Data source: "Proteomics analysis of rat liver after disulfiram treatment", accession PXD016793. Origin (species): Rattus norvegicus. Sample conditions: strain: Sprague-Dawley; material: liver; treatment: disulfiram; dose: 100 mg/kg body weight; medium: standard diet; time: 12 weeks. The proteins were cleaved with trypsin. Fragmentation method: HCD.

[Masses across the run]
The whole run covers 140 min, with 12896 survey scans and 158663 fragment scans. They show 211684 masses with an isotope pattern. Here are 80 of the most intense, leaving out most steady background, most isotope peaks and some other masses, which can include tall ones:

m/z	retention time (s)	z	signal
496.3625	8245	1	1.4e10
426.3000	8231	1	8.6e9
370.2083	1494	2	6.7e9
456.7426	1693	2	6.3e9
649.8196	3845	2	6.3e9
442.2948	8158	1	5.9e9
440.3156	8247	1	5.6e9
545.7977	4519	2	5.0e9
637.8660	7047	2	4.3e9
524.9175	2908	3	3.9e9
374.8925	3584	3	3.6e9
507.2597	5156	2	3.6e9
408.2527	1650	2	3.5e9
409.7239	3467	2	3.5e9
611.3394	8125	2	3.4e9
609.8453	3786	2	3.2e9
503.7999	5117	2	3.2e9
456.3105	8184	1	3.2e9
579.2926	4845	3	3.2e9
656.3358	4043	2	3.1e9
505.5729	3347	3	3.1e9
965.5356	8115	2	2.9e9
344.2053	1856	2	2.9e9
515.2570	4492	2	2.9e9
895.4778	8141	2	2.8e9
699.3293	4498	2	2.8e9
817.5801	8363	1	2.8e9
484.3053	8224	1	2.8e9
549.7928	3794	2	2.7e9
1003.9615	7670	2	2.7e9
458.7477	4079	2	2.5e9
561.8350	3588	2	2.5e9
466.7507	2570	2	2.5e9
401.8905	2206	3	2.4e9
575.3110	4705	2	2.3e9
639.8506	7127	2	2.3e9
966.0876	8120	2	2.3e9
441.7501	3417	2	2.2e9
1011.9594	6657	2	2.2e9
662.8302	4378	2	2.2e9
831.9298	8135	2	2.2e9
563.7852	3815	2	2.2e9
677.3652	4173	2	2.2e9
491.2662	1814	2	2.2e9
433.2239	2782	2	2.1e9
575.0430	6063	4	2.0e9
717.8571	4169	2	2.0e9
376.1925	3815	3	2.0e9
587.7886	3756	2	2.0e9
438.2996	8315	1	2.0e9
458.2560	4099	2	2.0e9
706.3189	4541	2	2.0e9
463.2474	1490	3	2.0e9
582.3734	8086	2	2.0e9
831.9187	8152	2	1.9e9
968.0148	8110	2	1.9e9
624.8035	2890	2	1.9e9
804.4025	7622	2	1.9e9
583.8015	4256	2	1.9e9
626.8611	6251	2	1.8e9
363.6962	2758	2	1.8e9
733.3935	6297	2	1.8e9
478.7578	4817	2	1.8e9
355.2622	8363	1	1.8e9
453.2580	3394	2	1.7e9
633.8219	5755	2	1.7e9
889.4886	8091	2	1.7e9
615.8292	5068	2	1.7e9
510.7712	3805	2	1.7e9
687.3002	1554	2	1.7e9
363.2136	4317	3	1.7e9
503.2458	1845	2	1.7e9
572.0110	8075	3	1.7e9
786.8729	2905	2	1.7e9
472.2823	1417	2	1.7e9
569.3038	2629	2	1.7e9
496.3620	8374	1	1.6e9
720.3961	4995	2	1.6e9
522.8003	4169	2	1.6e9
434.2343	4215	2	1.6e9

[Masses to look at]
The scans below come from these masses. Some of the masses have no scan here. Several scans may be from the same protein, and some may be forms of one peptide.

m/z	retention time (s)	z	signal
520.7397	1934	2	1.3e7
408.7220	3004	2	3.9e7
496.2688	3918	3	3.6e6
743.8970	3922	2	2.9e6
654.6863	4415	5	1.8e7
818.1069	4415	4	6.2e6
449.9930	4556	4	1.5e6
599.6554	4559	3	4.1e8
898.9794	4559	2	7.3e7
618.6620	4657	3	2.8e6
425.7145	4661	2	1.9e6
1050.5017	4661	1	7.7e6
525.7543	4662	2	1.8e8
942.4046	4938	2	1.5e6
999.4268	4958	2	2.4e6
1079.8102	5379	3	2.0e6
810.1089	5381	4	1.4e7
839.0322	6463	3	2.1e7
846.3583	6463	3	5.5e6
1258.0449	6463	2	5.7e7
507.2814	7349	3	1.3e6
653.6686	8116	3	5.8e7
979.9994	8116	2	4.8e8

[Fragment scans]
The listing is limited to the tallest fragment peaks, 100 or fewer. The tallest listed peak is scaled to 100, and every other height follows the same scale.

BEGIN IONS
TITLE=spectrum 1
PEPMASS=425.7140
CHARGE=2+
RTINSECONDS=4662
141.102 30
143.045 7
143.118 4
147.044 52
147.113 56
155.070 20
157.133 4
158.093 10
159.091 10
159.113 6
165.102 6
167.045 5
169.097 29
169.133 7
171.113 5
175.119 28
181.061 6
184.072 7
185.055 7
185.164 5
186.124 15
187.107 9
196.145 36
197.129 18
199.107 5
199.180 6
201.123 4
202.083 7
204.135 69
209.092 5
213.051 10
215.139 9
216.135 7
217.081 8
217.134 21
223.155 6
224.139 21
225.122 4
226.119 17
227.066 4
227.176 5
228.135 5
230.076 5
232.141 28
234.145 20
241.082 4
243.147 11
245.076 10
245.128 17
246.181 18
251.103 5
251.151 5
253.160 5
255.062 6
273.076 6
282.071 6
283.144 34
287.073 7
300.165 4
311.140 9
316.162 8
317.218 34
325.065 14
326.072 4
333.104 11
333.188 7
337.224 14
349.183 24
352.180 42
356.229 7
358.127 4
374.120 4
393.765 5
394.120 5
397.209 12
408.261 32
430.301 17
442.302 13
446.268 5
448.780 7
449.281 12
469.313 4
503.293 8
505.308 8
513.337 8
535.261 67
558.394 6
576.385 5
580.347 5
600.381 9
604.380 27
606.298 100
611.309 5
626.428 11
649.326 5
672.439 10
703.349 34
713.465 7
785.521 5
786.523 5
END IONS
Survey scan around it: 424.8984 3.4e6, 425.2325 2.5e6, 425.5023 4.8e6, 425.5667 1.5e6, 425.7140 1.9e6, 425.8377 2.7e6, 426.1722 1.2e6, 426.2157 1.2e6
Annotated peaks: 175.119 = y1 | 349.183 = y3 | 535.261 = y4 | 606.298 = y5 | 703.349 = y6 | 352.180 = y6²⁺ | 245.128 = b2 | 316.162 = b3 | 158.093 = y1-NH3 | 217.134 = a2 | 159.091 = Imm-W
Call: FPAWSSR [highly likely, 95%]
Protein: 2-aminomuconic semialdehyde dehydrogenase (Aldh8a1, D3ZXY4)

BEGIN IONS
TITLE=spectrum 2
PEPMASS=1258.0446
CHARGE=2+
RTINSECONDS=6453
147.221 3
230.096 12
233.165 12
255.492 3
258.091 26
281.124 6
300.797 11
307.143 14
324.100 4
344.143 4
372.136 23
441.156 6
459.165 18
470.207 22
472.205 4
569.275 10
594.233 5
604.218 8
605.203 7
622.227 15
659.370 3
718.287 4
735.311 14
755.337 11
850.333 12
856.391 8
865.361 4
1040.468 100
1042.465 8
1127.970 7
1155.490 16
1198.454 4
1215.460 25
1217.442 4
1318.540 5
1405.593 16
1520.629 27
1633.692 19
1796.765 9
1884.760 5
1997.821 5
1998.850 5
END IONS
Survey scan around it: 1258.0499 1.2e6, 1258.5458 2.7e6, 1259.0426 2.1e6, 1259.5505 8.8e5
Annotated peaks: 307.143 = y2 | 470.207 = y3 | 569.275 = y4 | 755.337 = y6 | 856.391 = y7 | 1040.468 = y9 | 1155.490 = y10 | 1318.540 = y11 | 1405.593 = y12 | 1520.629 = y13 | 1633.692 = y14 | 1796.765 = y15 | 1997.821 = y17 | 1127.970 = y19²⁺ | 865.361 = b7-NH3 | 233.165 = a2 | 230.096 = int. PC[Carbamidomethyl]-CO | 258.091 = int. PC[Carbamidomethyl] | 324.100 = int. YC[Carbamidomethyl] | 372.136 = int. PC[Carbamidomethyl]N | 459.165 = int. PC[Carbamidomethyl]NS | 472.205 = int. PSTGE | 622.227 = int. PC[Carbamidomethyl]NSY | 735.311 = int. PC[Carbamidomethyl]NSYI
Call: FLPC[Carbamidomethyl]NSYIDSYDPSTGEVYC[Carbamidomethyl]K [almost certain, 99%]
Protein: 2-aminomuconic semialdehyde dehydrogenase (Aldh8a1, D3ZXY4)

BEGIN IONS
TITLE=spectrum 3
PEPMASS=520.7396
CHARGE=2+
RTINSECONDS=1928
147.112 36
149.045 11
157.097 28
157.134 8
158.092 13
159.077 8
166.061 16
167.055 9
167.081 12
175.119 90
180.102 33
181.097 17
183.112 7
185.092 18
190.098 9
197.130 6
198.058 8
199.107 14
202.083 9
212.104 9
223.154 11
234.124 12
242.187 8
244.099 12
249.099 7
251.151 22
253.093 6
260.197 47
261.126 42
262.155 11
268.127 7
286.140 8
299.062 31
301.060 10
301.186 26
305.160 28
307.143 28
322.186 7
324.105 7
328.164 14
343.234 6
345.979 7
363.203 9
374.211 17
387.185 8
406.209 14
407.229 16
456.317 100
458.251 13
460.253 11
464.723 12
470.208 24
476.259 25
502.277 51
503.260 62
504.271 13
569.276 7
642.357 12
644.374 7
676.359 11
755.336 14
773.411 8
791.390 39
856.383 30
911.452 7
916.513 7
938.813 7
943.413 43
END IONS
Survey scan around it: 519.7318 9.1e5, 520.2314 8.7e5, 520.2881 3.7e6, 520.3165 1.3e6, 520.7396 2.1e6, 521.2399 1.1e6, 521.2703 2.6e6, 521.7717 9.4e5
Against scan 2, the neutral mass is about 1474.61 Da lighter. Recurring here: scan 2's y2, y3, y4, y6 and y7.
Annotated peaks: 147.112 = y1 | 307.143 = y2 | 470.208 = y3 | 569.276 = y4 | 755.336 = y6 | 856.383 = y7 | 943.413 = y8 | 185.092 = b2 | 286.140 = b3 | 167.081 = b2-H2O | 268.127 = b3-H2O | 157.097 = a2
Call: PSTGEVYC[Carbamidomethyl]K [almost certain, 99%]
Protein: 2-aminomuconic semialdehyde dehydrogenase (Aldh8a1, D3ZXY4)

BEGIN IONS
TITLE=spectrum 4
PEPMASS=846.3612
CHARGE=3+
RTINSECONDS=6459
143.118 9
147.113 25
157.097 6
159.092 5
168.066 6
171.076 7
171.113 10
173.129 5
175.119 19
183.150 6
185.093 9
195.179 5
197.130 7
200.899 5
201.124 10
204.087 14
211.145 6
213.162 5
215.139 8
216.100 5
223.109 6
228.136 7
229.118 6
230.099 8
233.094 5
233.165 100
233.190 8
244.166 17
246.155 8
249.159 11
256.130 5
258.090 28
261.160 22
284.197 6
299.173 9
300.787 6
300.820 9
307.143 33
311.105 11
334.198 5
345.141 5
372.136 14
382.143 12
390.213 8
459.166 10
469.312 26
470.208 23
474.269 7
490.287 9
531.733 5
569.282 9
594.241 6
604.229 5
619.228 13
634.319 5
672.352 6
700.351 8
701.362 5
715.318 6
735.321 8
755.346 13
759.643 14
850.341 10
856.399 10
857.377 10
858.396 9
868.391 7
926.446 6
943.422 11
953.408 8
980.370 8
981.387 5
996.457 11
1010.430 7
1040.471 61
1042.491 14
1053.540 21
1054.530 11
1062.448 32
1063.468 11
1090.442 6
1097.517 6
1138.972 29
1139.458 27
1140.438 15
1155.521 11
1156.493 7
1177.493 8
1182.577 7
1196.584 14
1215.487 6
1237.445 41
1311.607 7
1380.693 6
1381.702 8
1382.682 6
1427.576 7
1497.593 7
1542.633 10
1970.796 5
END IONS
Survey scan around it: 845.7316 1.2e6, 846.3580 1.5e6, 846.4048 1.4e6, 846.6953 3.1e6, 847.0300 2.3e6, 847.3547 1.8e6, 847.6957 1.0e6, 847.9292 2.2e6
Relative to scan 2, this peptide measures about 21.99 Da heavier. Shared peaks include scan 2's y2, y3, y4, y6, y7 and y9. Moved by the same mass, divided by the ion's charge: that scan's y10 to 1177.493, y12 to 1427.576, y13 to 1542.633, y19²⁺ to 1138.972.
Annotated peaks: 147.113 = y1 | 307.143 = y2 | 470.208 = y3 | 569.282 = y4 | 755.346 = y6 | 856.399 = y7 | 943.422 = y8 | 1040.471 = y9 | 1177.493 = y10 | 1427.576 = y12 | 1542.633 = y13 | 953.408 = y16²⁺ | 1010.430 = y17²⁺ | 1090.442 = y18²⁺ | 1138.972 = y19²⁺ | 759.643 = y19³⁺ | 261.160 = b2 | 1497.593 = b12 | 233.165 = a2 | 372.136 = int. PC[Carbamidomethyl]N | 459.166 = int. PC[Carbamidomethyl]NS | 735.321 = int. PC[Carbamidomethyl]NSYI
Call: FLPC[Carbamidomethyl]NSYIDSYDPSTGEVYC[Carbamidomethyl]K plus a sodium ion in place of a proton (+21.982 Da), site not determined [highly likely, 90%]
Protein: 2-aminomuconic semialdehyde dehydrogenase (Aldh8a1, D3ZXY4)

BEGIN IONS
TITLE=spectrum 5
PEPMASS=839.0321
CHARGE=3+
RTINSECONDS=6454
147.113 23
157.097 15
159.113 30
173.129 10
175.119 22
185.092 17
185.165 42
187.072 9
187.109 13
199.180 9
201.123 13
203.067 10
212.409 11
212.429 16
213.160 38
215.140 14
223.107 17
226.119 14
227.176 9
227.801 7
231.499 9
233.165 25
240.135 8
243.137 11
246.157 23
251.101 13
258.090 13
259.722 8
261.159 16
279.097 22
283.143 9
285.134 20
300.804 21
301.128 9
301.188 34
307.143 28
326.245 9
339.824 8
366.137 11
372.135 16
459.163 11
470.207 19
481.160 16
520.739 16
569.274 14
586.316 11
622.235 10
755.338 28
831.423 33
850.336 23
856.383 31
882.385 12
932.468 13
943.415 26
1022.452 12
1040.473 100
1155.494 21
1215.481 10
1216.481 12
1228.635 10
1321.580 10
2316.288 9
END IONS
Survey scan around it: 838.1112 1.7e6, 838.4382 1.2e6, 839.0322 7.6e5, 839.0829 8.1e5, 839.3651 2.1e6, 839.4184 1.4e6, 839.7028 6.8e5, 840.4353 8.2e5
The same neutral mass as scan 2, in a different charge state and at about the same time. The peaks in common include that scan's y2, y3, y4, y6, y7, y9 and y10.
Annotated peaks: 147.113 = y1 | 307.143 = y2 | 470.207 = y3 | 569.274 = y4 | 755.338 = y6 | 856.383 = y7 | 943.415 = y8 | 1040.473 = y9 | 520.739 = y9²⁺ | 1155.494 = y10 | 261.159 = b2 | 882.385 = b7 | 1022.452 = y9-H2O | 233.165 = a2 | 372.135 = int. PC[Carbamidomethyl]N | 459.163 = int. PC[Carbamidomethyl]NS | 481.160 = int. DSYD
Call: FLPC[Carbamidomethyl]NSYIDSYDPSTGEVYC[Carbamidomethyl]K [almost certain, 99%]
Protein: 2-aminomuconic semialdehyde dehydrogenase (Aldh8a1, D3ZXY4)

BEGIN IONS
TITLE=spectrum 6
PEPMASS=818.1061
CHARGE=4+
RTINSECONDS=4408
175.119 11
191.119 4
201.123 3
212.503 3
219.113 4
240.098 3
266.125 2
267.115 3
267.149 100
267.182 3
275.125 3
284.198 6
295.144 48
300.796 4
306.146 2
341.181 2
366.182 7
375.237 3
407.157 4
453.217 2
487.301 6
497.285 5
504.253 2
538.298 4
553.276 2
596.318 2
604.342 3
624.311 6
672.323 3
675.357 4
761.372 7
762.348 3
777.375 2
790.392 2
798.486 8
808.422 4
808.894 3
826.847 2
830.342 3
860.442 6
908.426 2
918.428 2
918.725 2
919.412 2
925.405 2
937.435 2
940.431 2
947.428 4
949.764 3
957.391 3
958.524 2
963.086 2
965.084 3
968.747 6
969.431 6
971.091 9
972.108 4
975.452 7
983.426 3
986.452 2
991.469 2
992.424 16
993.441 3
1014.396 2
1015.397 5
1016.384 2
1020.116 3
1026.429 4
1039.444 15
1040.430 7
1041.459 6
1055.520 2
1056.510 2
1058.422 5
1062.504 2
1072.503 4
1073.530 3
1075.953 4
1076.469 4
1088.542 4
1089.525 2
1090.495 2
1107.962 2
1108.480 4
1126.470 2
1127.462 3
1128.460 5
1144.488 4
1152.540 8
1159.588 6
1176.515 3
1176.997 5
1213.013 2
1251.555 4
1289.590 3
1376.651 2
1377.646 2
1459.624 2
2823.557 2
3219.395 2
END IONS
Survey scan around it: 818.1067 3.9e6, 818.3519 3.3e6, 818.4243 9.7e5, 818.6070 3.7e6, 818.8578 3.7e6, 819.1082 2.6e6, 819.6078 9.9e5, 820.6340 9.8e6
Annotated peaks: 175.119 = y1 | 375.237 = y3 | 538.298 = y4 | 675.357 = y5 | 1039.444 = y8 | 1152.540 = y9 | 1289.590 = y10 | 826.847 = y13²⁺ | 957.391 = y15²⁺ | 1058.422 = y17²⁺ | 1107.962 = y18²⁺ | 830.342 = y20³⁺ | 968.747 = y24³⁺ | 992.424 = y25³⁺ | 1041.459 = y26³⁺ | 295.144 = b2 | 366.182 = b3 | 453.217 = b4 | 1055.520 = b9 | 1144.488 = b20²⁺ | 918.428 = y7-CH4SO | 975.452 = y8-CH4SO | 1026.429 = y17-CH4SO²⁺ | 1075.953 = y18-CH4SO²⁺ | 267.149 = a2 | 191.119 = int. FA-CO | 201.123 = int. SI | 219.113 = int. FA | 266.125 = int. QH | 275.125 = int. HH | 306.146 = int. FAS
Call: FFASSIQHHVSDC[Carbamidomethyl]TEM[Oxidation]SHLGC[Carbamidomethyl]M[Oxidation]HYTVR [almost certain, 99%]
Protein: 2-aminomuconic semialdehyde dehydrogenase (Aldh8a1, D3ZXY4)

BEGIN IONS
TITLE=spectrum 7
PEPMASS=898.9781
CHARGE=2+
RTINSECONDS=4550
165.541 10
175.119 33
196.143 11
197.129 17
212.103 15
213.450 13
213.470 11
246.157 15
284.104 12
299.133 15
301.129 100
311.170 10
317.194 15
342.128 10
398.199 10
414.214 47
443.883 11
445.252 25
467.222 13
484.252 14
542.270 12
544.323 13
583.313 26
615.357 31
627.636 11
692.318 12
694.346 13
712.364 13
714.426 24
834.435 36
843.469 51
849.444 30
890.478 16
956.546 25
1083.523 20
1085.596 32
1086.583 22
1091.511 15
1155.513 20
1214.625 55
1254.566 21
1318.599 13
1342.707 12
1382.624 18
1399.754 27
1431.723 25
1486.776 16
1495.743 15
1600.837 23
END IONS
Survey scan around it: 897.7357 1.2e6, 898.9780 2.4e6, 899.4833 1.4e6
Annotated peaks: 175.119 = y1 | 246.157 = y2 | 317.194 = y3 | 445.252 = y4 | 544.323 = y5 | 615.357 = y6 | 714.426 = y7 | 843.469 = y8 | 956.546 = y9 | 1085.596 = y10 | 1214.625 = y11 | 1342.707 = y12 | 1399.754 = y13 | 1486.776 = y14 | 1600.837 = y15 | 849.444 = y16²⁺ | 197.129 = b2 | 311.170 = b3 | 398.199 = b4 | 583.313 = b6 | 712.364 = b7 | 1083.523 = b10 | 542.270 = b10²⁺ | 694.346 = b7-H2O | 890.478 = precursor-NH3²⁺ | 212.103 = int. PN | 299.133 = int. PNS | 484.252 = int. PNSGK
Call: VPNSGKEEIEVAVQAAR [almost certain, 99%]
Protein: 2-aminomuconic semialdehyde dehydrogenase (Aldh8a1, D3ZXY4)
Probably mixed in: YHIQVC[Carbamidomethyl]TTTPC[Carbamidomethyl]M[Oxidation]LR, 2+, precursor 898.42. Ions: 301.129 = b2 | 414.214 = b3 | 692.318 = y5 | 1254.566 = y10 | 1382.624 = y11

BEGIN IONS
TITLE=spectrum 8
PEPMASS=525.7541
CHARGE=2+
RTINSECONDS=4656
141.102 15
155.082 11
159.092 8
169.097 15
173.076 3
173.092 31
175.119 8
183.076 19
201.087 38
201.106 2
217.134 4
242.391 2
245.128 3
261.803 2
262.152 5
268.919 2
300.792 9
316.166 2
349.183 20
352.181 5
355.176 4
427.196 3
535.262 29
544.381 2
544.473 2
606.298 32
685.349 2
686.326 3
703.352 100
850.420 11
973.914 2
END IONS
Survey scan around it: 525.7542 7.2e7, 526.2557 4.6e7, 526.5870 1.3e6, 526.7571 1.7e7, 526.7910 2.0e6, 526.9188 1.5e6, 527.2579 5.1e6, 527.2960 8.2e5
Compared with scan 1, the neutral mass is about 200.08 Da heavier. The two peak together, so the shorter may have broken off the longer in the ion source. Shared peaks include scan 1's y1, y3, y4, y5, y6 and y6²⁺.
Annotated peaks: 175.119 = y1 | 262.152 = y2 | 349.183 = y3 | 535.262 = y4 | 606.298 = y5 | 703.352 = y6 | 352.181 = y6²⁺ | 850.420 = y7 | 201.087 = b2 | 686.326 = y6-NH3 | 183.076 = b2-H2O | 427.196 = b4-H2O | 173.092 = a2 | 141.102 = int. PA-CO | 169.097 = int. PA | 217.134 = int. FP-CO | 245.128 = int. FP | 316.166 = int. AFP | 355.176 = int. PAW | 159.092 = Imm-W
Call: EAFPAWSSR [almost certain, 99%]
Protein: 2-aminomuconic semialdehyde dehydrogenase (Aldh8a1, D3ZXY4)

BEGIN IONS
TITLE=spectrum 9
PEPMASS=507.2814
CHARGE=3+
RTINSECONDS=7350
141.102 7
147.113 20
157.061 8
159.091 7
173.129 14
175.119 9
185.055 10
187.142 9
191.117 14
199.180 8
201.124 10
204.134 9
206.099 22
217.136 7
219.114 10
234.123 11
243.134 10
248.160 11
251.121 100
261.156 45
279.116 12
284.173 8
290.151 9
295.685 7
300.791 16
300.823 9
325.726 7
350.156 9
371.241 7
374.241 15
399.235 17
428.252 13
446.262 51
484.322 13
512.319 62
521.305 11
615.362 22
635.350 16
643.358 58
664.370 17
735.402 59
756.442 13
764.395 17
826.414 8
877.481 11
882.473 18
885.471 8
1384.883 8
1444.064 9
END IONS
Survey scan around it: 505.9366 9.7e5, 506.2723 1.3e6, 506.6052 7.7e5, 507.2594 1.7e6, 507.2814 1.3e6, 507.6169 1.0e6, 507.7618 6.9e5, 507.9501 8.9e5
Annotated peaks: 147.113 = y1 | 204.134 = y2 | 261.156 = y3 | 374.241 = y4 | 521.305 = y5 | 635.350 = y6 | 764.395 = y7 | 877.481 = y8 | 399.235 = b3 | 512.319 = b4 | 643.358 = b5 | 756.442 = b6 | 191.117 = b3-H2O²⁺ | 371.241 = a3 | 484.322 = a4 | 615.362 = a5
Call: RELLMLENFIGGK [almost certain, 99%]
Protein: 2-aminomuconic semialdehyde dehydrogenase (Aldh8a1, D3ZXY4)
Probably mixed in: MFAAFPTTK, 2+, precursor 507.26. Ions: 248.160 = y2 | 279.116 = b2 | 350.156 = b3 | 446.262 = y4 | 664.370 = y6 | 735.402 = y7 | 882.473 = y8

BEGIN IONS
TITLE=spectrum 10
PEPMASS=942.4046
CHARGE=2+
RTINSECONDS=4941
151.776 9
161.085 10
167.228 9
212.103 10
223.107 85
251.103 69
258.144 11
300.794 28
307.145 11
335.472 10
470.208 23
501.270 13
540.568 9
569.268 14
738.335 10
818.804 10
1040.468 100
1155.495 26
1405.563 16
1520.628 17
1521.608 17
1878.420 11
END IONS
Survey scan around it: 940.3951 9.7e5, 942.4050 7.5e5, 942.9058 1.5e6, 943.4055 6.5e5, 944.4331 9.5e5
Compared with scan 5, the neutral mass is about 631.28 Da lighter. The peaks in common include that scan's y2, y3, y4, y9 and y10. Shifted by that mass: scan 5's b7 to 251.103 (b2 here).
Annotated peaks: 307.145 = y2 | 470.208 = y3 | 569.268 = y4 | 1040.468 = y9 | 1155.495 = y10 | 1520.628 = y13 | 251.103 = b2 | 223.107 = a2
Call: SYIDSYDPSTGEVYC[Carbamidomethyl]K [highly likely, 90%]
Protein: 2-aminomuconic semialdehyde dehydrogenase (Aldh8a1, D3ZXY4)

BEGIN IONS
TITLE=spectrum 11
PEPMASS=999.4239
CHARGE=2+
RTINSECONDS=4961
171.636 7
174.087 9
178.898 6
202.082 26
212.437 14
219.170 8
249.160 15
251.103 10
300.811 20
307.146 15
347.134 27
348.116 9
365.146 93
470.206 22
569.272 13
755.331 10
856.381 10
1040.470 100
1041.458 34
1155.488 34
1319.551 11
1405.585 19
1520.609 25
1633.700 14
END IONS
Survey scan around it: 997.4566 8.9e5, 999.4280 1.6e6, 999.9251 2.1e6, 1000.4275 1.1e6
Against scan 10, this peptide measures about 114.04 Da heavier. Recurring here: that scan's y2, y3, y4, y9, y10 and y13. Shifted by that mass: that scan's b2 to 365.146 (b3 here).
Annotated peaks: 307.146 = y2 | 470.206 = y3 | 569.272 = y4 | 755.331 = y6 | 856.381 = y7 | 1040.470 = y9 | 1155.488 = y10 | 1405.585 = y12 | 1520.609 = y13 | 1633.700 = y14 | 202.082 = b2 | 365.146 = b3 | 347.134 = b3-H2O | 348.116 = b3-NH3 | 174.087 = a2 | 251.103 = int. SY
Call: NSYIDSYDPSTGEVYC[Carbamidomethyl]K [almost certain, 99%]
Protein: 2-aminomuconic semialdehyde dehydrogenase (Aldh8a1, D3ZXY4)

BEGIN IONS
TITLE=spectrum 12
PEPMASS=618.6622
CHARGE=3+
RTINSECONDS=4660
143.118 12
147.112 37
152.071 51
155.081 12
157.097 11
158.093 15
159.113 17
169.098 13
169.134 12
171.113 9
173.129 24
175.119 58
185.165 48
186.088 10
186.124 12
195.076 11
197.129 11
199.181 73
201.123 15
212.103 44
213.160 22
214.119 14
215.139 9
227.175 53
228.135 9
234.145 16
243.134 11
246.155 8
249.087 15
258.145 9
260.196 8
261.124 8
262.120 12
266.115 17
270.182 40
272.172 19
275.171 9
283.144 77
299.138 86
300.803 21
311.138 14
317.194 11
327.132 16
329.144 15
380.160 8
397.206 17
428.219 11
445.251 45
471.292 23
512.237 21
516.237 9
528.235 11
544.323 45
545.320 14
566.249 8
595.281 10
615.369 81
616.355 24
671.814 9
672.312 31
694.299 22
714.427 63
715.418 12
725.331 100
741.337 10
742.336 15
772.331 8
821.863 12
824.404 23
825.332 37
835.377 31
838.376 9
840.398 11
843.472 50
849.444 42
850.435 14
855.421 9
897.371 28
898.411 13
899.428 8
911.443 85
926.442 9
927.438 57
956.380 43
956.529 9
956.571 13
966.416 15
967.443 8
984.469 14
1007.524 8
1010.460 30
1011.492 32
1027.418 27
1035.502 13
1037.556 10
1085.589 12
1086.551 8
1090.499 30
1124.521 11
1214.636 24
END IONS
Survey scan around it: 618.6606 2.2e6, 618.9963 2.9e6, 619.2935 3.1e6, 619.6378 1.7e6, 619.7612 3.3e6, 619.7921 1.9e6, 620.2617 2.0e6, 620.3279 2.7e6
Against scan 7, this peptide measures about 57.02 Da heavier. Shared peaks include scan 7's y4, y5, y6, y7, y8, y10, y11 and y16²⁺.
Annotated peaks: 175.119 = y1 | 246.155 = y2 | 317.194 = y3 | 445.251 = y4 | 544.323 = y5 | 615.369 = y6 | 714.427 = y7 | 843.472 = y8 | 956.571 = y9 | 1085.589 = y10 | 1214.636 = y11 | 849.444 = y16²⁺ | 157.097 = b1 | 512.237 = b5 | 898.411 = b8 | 1011.492 = b9 | 158.093 = y1-NH3 | 428.219 = y4-NH3 | 270.182 = int. VAV
Call: [Carbamidomethyl]-VPNSGKEEIEVAVQAAR [highly likely, 90%]
Protein: 2-aminomuconic semialdehyde dehydrogenase (Aldh8a1, D3ZXY4)

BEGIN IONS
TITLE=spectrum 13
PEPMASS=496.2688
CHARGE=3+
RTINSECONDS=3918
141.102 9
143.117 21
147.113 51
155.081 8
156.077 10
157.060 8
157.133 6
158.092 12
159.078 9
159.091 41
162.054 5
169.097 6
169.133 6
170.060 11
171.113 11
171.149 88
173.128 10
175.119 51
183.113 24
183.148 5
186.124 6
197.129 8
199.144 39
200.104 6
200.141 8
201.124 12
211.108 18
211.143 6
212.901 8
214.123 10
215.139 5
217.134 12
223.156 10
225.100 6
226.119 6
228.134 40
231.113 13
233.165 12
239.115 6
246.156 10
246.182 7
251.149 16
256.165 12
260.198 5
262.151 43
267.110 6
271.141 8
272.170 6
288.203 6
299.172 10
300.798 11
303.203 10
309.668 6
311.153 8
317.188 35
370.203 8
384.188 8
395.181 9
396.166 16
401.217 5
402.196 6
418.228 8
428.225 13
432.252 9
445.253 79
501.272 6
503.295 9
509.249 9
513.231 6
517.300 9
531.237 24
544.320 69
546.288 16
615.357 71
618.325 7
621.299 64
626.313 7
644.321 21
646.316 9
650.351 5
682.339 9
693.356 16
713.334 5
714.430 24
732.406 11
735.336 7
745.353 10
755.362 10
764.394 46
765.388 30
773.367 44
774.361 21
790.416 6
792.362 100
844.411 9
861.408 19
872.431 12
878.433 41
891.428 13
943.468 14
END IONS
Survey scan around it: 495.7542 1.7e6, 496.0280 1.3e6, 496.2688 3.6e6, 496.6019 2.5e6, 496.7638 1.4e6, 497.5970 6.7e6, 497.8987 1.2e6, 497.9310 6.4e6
Compared with scan 7, the neutral mass is about 310.16 Da lighter. The peaks in common include that scan's y1, y2, y3, y4, y5, y6 and y7. Moved by the same mass: scan 7's b7 to 402.196 (b4 here), b10 to 773.367 (b7 here).
Annotated peaks: 175.119 = y1 | 246.156 = y2 | 317.188 = y3 | 445.253 = y4 | 544.320 = y5 | 615.357 = y6 | 714.430 = y7 | 402.196 = b4 | 531.237 = b5 | 644.321 = b6 | 773.367 = b7 | 872.431 = b8 | 943.468 = b9 | 158.092 = y1-NH3 | 428.225 = y4-NH3 | 384.188 = b4-H2O | 513.231 = b5-H2O | 626.313 = b6-H2O | 755.362 = b7-H2O | 271.141 = int. QAA | 299.172 = int. AVQ
Call: SGKEEIEVAVQAAR [almost certain, 99%]
Protein: 2-aminomuconic semialdehyde dehydrogenase (Aldh8a1, D3ZXY4)

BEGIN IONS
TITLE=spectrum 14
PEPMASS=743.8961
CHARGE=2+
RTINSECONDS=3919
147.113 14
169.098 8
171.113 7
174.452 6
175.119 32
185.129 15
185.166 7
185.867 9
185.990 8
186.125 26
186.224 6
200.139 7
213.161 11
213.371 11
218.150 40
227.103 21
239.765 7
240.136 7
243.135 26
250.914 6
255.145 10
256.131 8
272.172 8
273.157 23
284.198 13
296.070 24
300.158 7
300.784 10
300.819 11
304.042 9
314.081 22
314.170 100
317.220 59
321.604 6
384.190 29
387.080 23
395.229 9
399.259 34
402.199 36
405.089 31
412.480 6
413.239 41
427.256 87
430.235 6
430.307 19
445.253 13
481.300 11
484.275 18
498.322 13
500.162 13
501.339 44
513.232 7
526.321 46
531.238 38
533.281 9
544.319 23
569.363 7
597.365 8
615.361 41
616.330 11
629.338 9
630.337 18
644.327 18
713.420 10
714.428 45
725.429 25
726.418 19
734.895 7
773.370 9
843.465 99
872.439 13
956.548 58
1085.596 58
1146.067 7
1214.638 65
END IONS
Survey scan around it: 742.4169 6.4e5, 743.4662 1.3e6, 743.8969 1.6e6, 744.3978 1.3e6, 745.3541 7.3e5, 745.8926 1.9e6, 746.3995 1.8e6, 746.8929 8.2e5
Same neutral mass as scan 13, at another charge and at about the same time. Recurring here: that scan's b6, b7, b8, y1, y4, y5, y6 and y7.
Annotated peaks: 175.119 = y1 | 445.253 = y4 | 544.319 = y5 | 615.361 = y6 | 714.428 = y7 | 843.465 = y8 | 956.548 = y9 | 1085.596 = y10 | 1214.638 = y11 | 273.157 = b3 | 402.199 = b4 | 531.238 = b5 | 644.327 = b6 | 773.370 = b7 | 872.439 = b8 | 255.145 = b3-H2O | 256.131 = b3-NH3 | 384.190 = b4-H2O | 513.232 = b5-H2O | 616.330 = a6 | 734.895 = precursor-H2O²⁺ | 171.113 = int. VA | 186.125 = int. GK | 243.135 = int. EI | 300.158 = int. EVA | 413.239 = int. IEVA
Call: SGKEEIEVAVQAAR [almost certain, 99%]
Protein: 2-aminomuconic semialdehyde dehydrogenase (Aldh8a1, D3ZXY4)

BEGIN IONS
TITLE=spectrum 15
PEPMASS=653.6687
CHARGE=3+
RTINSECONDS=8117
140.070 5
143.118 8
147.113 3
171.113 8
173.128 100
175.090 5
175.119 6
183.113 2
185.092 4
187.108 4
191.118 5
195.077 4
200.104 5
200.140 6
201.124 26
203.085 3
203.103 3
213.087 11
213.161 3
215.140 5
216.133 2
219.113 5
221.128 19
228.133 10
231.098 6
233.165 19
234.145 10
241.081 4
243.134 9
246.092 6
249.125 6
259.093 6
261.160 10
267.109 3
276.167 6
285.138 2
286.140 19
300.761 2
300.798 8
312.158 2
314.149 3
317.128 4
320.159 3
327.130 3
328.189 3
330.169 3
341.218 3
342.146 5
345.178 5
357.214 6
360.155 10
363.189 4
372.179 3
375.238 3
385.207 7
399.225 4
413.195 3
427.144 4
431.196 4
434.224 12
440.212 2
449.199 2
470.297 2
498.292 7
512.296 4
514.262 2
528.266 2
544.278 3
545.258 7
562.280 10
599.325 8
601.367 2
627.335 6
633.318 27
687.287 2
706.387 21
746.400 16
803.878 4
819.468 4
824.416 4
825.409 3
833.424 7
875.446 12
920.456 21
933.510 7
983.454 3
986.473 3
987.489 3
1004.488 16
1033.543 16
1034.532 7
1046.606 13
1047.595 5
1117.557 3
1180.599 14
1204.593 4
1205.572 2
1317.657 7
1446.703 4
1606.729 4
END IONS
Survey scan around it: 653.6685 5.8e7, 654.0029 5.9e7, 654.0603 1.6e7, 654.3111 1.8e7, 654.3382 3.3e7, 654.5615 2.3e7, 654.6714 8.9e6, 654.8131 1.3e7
Annotated peaks: 147.113 = y1 | 234.145 = y2 | 363.189 = y3 | 434.224 = y4 | 562.280 = y5 | 633.318 = y6 | 746.400 = y7 | 875.446 = y8 | 1004.488 = y9 | 1117.557 = y10 | 1204.593 = y11 | 171.113 = b2 | 286.140 = b3 | 385.207 = b4 | 498.292 = b5 | 627.335 = b6 | 216.133 = y2-H2O | 345.178 = y3-H2O | 544.278 = y5-H2O | 545.258 = y5-NH3 | 986.473 = y9-H2O | 824.416 = b8-H2O | 825.409 = b8-NH3 | 143.118 = a2 | 357.214 = a4 | 470.297 = a5 | 328.189 = int. DVL | 372.179 = int. LEE | 399.225 = int. ADVL
Call: VADVLEQSLEELAQAESK [almost certain, 99%]
Protein: 2-aminomuconic semialdehyde dehydrogenase (Aldh8a1, D3ZXY4)
Probably mixed in: SIETFAMNIC[Carbamidomethyl]EHFLSSFSHVTR, 4+, precursor 654.06. Ions: 175.119 = y1 | 201.124 = b2 | 276.167 = y2 | 512.296 = y4 | 599.325 = y5 | 833.424 = y7 | 920.456 = y8 | 1033.543 = y9 | 1446.703 = y12

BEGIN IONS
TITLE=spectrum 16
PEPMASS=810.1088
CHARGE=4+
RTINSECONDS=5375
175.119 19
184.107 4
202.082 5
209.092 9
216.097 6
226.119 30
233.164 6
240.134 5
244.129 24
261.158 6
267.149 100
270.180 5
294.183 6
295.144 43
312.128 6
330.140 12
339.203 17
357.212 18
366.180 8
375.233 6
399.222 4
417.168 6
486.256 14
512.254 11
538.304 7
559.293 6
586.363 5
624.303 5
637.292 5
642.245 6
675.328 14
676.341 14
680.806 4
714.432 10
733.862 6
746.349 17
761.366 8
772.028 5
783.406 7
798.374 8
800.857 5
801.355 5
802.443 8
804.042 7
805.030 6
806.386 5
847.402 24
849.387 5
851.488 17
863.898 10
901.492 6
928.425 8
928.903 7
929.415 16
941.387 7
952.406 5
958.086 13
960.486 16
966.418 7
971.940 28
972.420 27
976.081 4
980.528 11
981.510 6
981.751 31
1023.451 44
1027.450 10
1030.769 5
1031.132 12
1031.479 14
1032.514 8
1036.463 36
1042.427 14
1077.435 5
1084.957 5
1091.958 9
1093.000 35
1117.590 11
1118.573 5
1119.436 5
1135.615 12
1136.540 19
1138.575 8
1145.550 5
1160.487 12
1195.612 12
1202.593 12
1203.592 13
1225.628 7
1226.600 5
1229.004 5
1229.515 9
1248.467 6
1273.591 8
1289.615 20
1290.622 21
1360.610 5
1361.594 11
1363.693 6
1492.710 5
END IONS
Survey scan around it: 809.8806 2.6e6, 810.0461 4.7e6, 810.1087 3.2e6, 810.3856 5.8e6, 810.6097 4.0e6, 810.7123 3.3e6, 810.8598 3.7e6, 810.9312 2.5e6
Against scan 6, the neutral mass is about 31.99 Da lighter. Recurring here: scan 6's b2, b3, y1, y3 and y4. Shifted by that mass, divided by the ion's charge: that scan's y15²⁺ to 941.387, y17²⁺ to 1042.427, y18²⁺ to 1091.958, y24³⁺ to 958.086, y25³⁺ to 981.751.
Annotated peaks: 175.119 = y1 | 375.233 = y3 | 538.304 = y4 | 806.386 = y6 | 966.418 = y7 | 1023.451 = y8 | 1136.540 = y9 | 1273.591 = y10 | 637.292 = y10²⁺ | 1360.610 = y11 | 680.806 = y11²⁺ | 746.349 = y12²⁺ | 941.387 = y15²⁺ | 1042.427 = y17²⁺ | 1091.958 = y18²⁺ | 1160.487 = y19²⁺ | 1229.004 = y20²⁺ | 958.086 = y24³⁺ | 981.751 = y25³⁺ | 1030.769 = y26³⁺ | 295.144 = b2 | 366.180 = b3 | 800.857 = b14-NH3²⁺ | 267.149 = a2 | 801.355 = b14-NH3²⁺ M+1 | 1229.515 = y20²⁺ M+1
Call: FFASSIQHHVSDC[Carbamidomethyl]TEMSHLGC[Carbamidomethyl]MHYTVR [almost certain, 99%]
Protein: 2-aminomuconic semialdehyde dehydrogenase (Aldh8a1, D3ZXY4)

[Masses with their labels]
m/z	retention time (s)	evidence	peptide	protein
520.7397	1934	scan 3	PSTGEVYC[Carbamidomethyl]K	Aldh8a1
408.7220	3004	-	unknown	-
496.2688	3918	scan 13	SGKEEIEVAVQAAR	Aldh8a1
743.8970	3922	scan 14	SGKEEIEVAVQAAR	Aldh8a1
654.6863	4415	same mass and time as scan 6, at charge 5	FFASSIQHHVSDC[Carbamidomethyl]TEM[Oxidation]SHLGC[Carbamidomethyl]M[Oxidation]HYTVR	Aldh8a1
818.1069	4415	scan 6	FFASSIQHHVSDC[Carbamidomethyl]TEM[Oxidation]SHLGC[Carbamidomethyl]M[Oxidation]HYTVR	Aldh8a1
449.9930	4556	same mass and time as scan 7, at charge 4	VPNSGKEEIEVAVQAAR	Aldh8a1
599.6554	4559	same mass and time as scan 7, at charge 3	VPNSGKEEIEVAVQAAR	Aldh8a1
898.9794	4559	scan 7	VPNSGKEEIEVAVQAAR	Aldh8a1
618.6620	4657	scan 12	[Carbamidomethyl]-VPNSGKEEIEVAVQAAR	Aldh8a1
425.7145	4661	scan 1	FPAWSSR	Aldh8a1
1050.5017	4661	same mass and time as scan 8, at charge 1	EAFPAWSSR	Aldh8a1
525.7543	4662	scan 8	EAFPAWSSR	Aldh8a1
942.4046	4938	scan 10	SYIDSYDPSTGEVYC[Carbamidomethyl]K	Aldh8a1
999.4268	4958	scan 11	NSYIDSYDPSTGEVYC[Carbamidomethyl]K	Aldh8a1
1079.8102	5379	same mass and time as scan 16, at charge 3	FFASSIQHHVSDC[Carbamidomethyl]TEMSHLGC[Carbamidomethyl]MHYTVR	Aldh8a1
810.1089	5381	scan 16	FFASSIQHHVSDC[Carbamidomethyl]TEMSHLGC[Carbamidomethyl]MHYTVR	Aldh8a1
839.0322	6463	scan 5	FLPC[Carbamidomethyl]NSYIDSYDPSTGEVYC[Carbamidomethyl]K	Aldh8a1
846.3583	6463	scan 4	FLPC[Carbamidomethyl]NSYIDSYDPSTGEVYC[Carbamidomethyl]K plus a sodium ion in place of a proton (+21.982 Da), site not determined	Aldh8a1
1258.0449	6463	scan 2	FLPC[Carbamidomethyl]NSYIDSYDPSTGEVYC[Carbamidomethyl]K	Aldh8a1
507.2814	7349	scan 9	RELLMLENFIGGK	Aldh8a1
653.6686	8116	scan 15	VADVLEQSLEELAQAESK	Aldh8a1
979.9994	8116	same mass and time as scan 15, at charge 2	VADVLEQSLEELAQAESK	Aldh8a1

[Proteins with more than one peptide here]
- Scans 1, 2, 3, 4, 5, 6, 7, 8, 9, 10, 11, 12, 13, 14, 15 and 16: 11 peptides of 2-aminomuconic semialdehyde dehydrogenase (Aldh8a1, D3ZXY4). These scans cover residues 5-64, 76-93 and 116-142 of its 487 residues.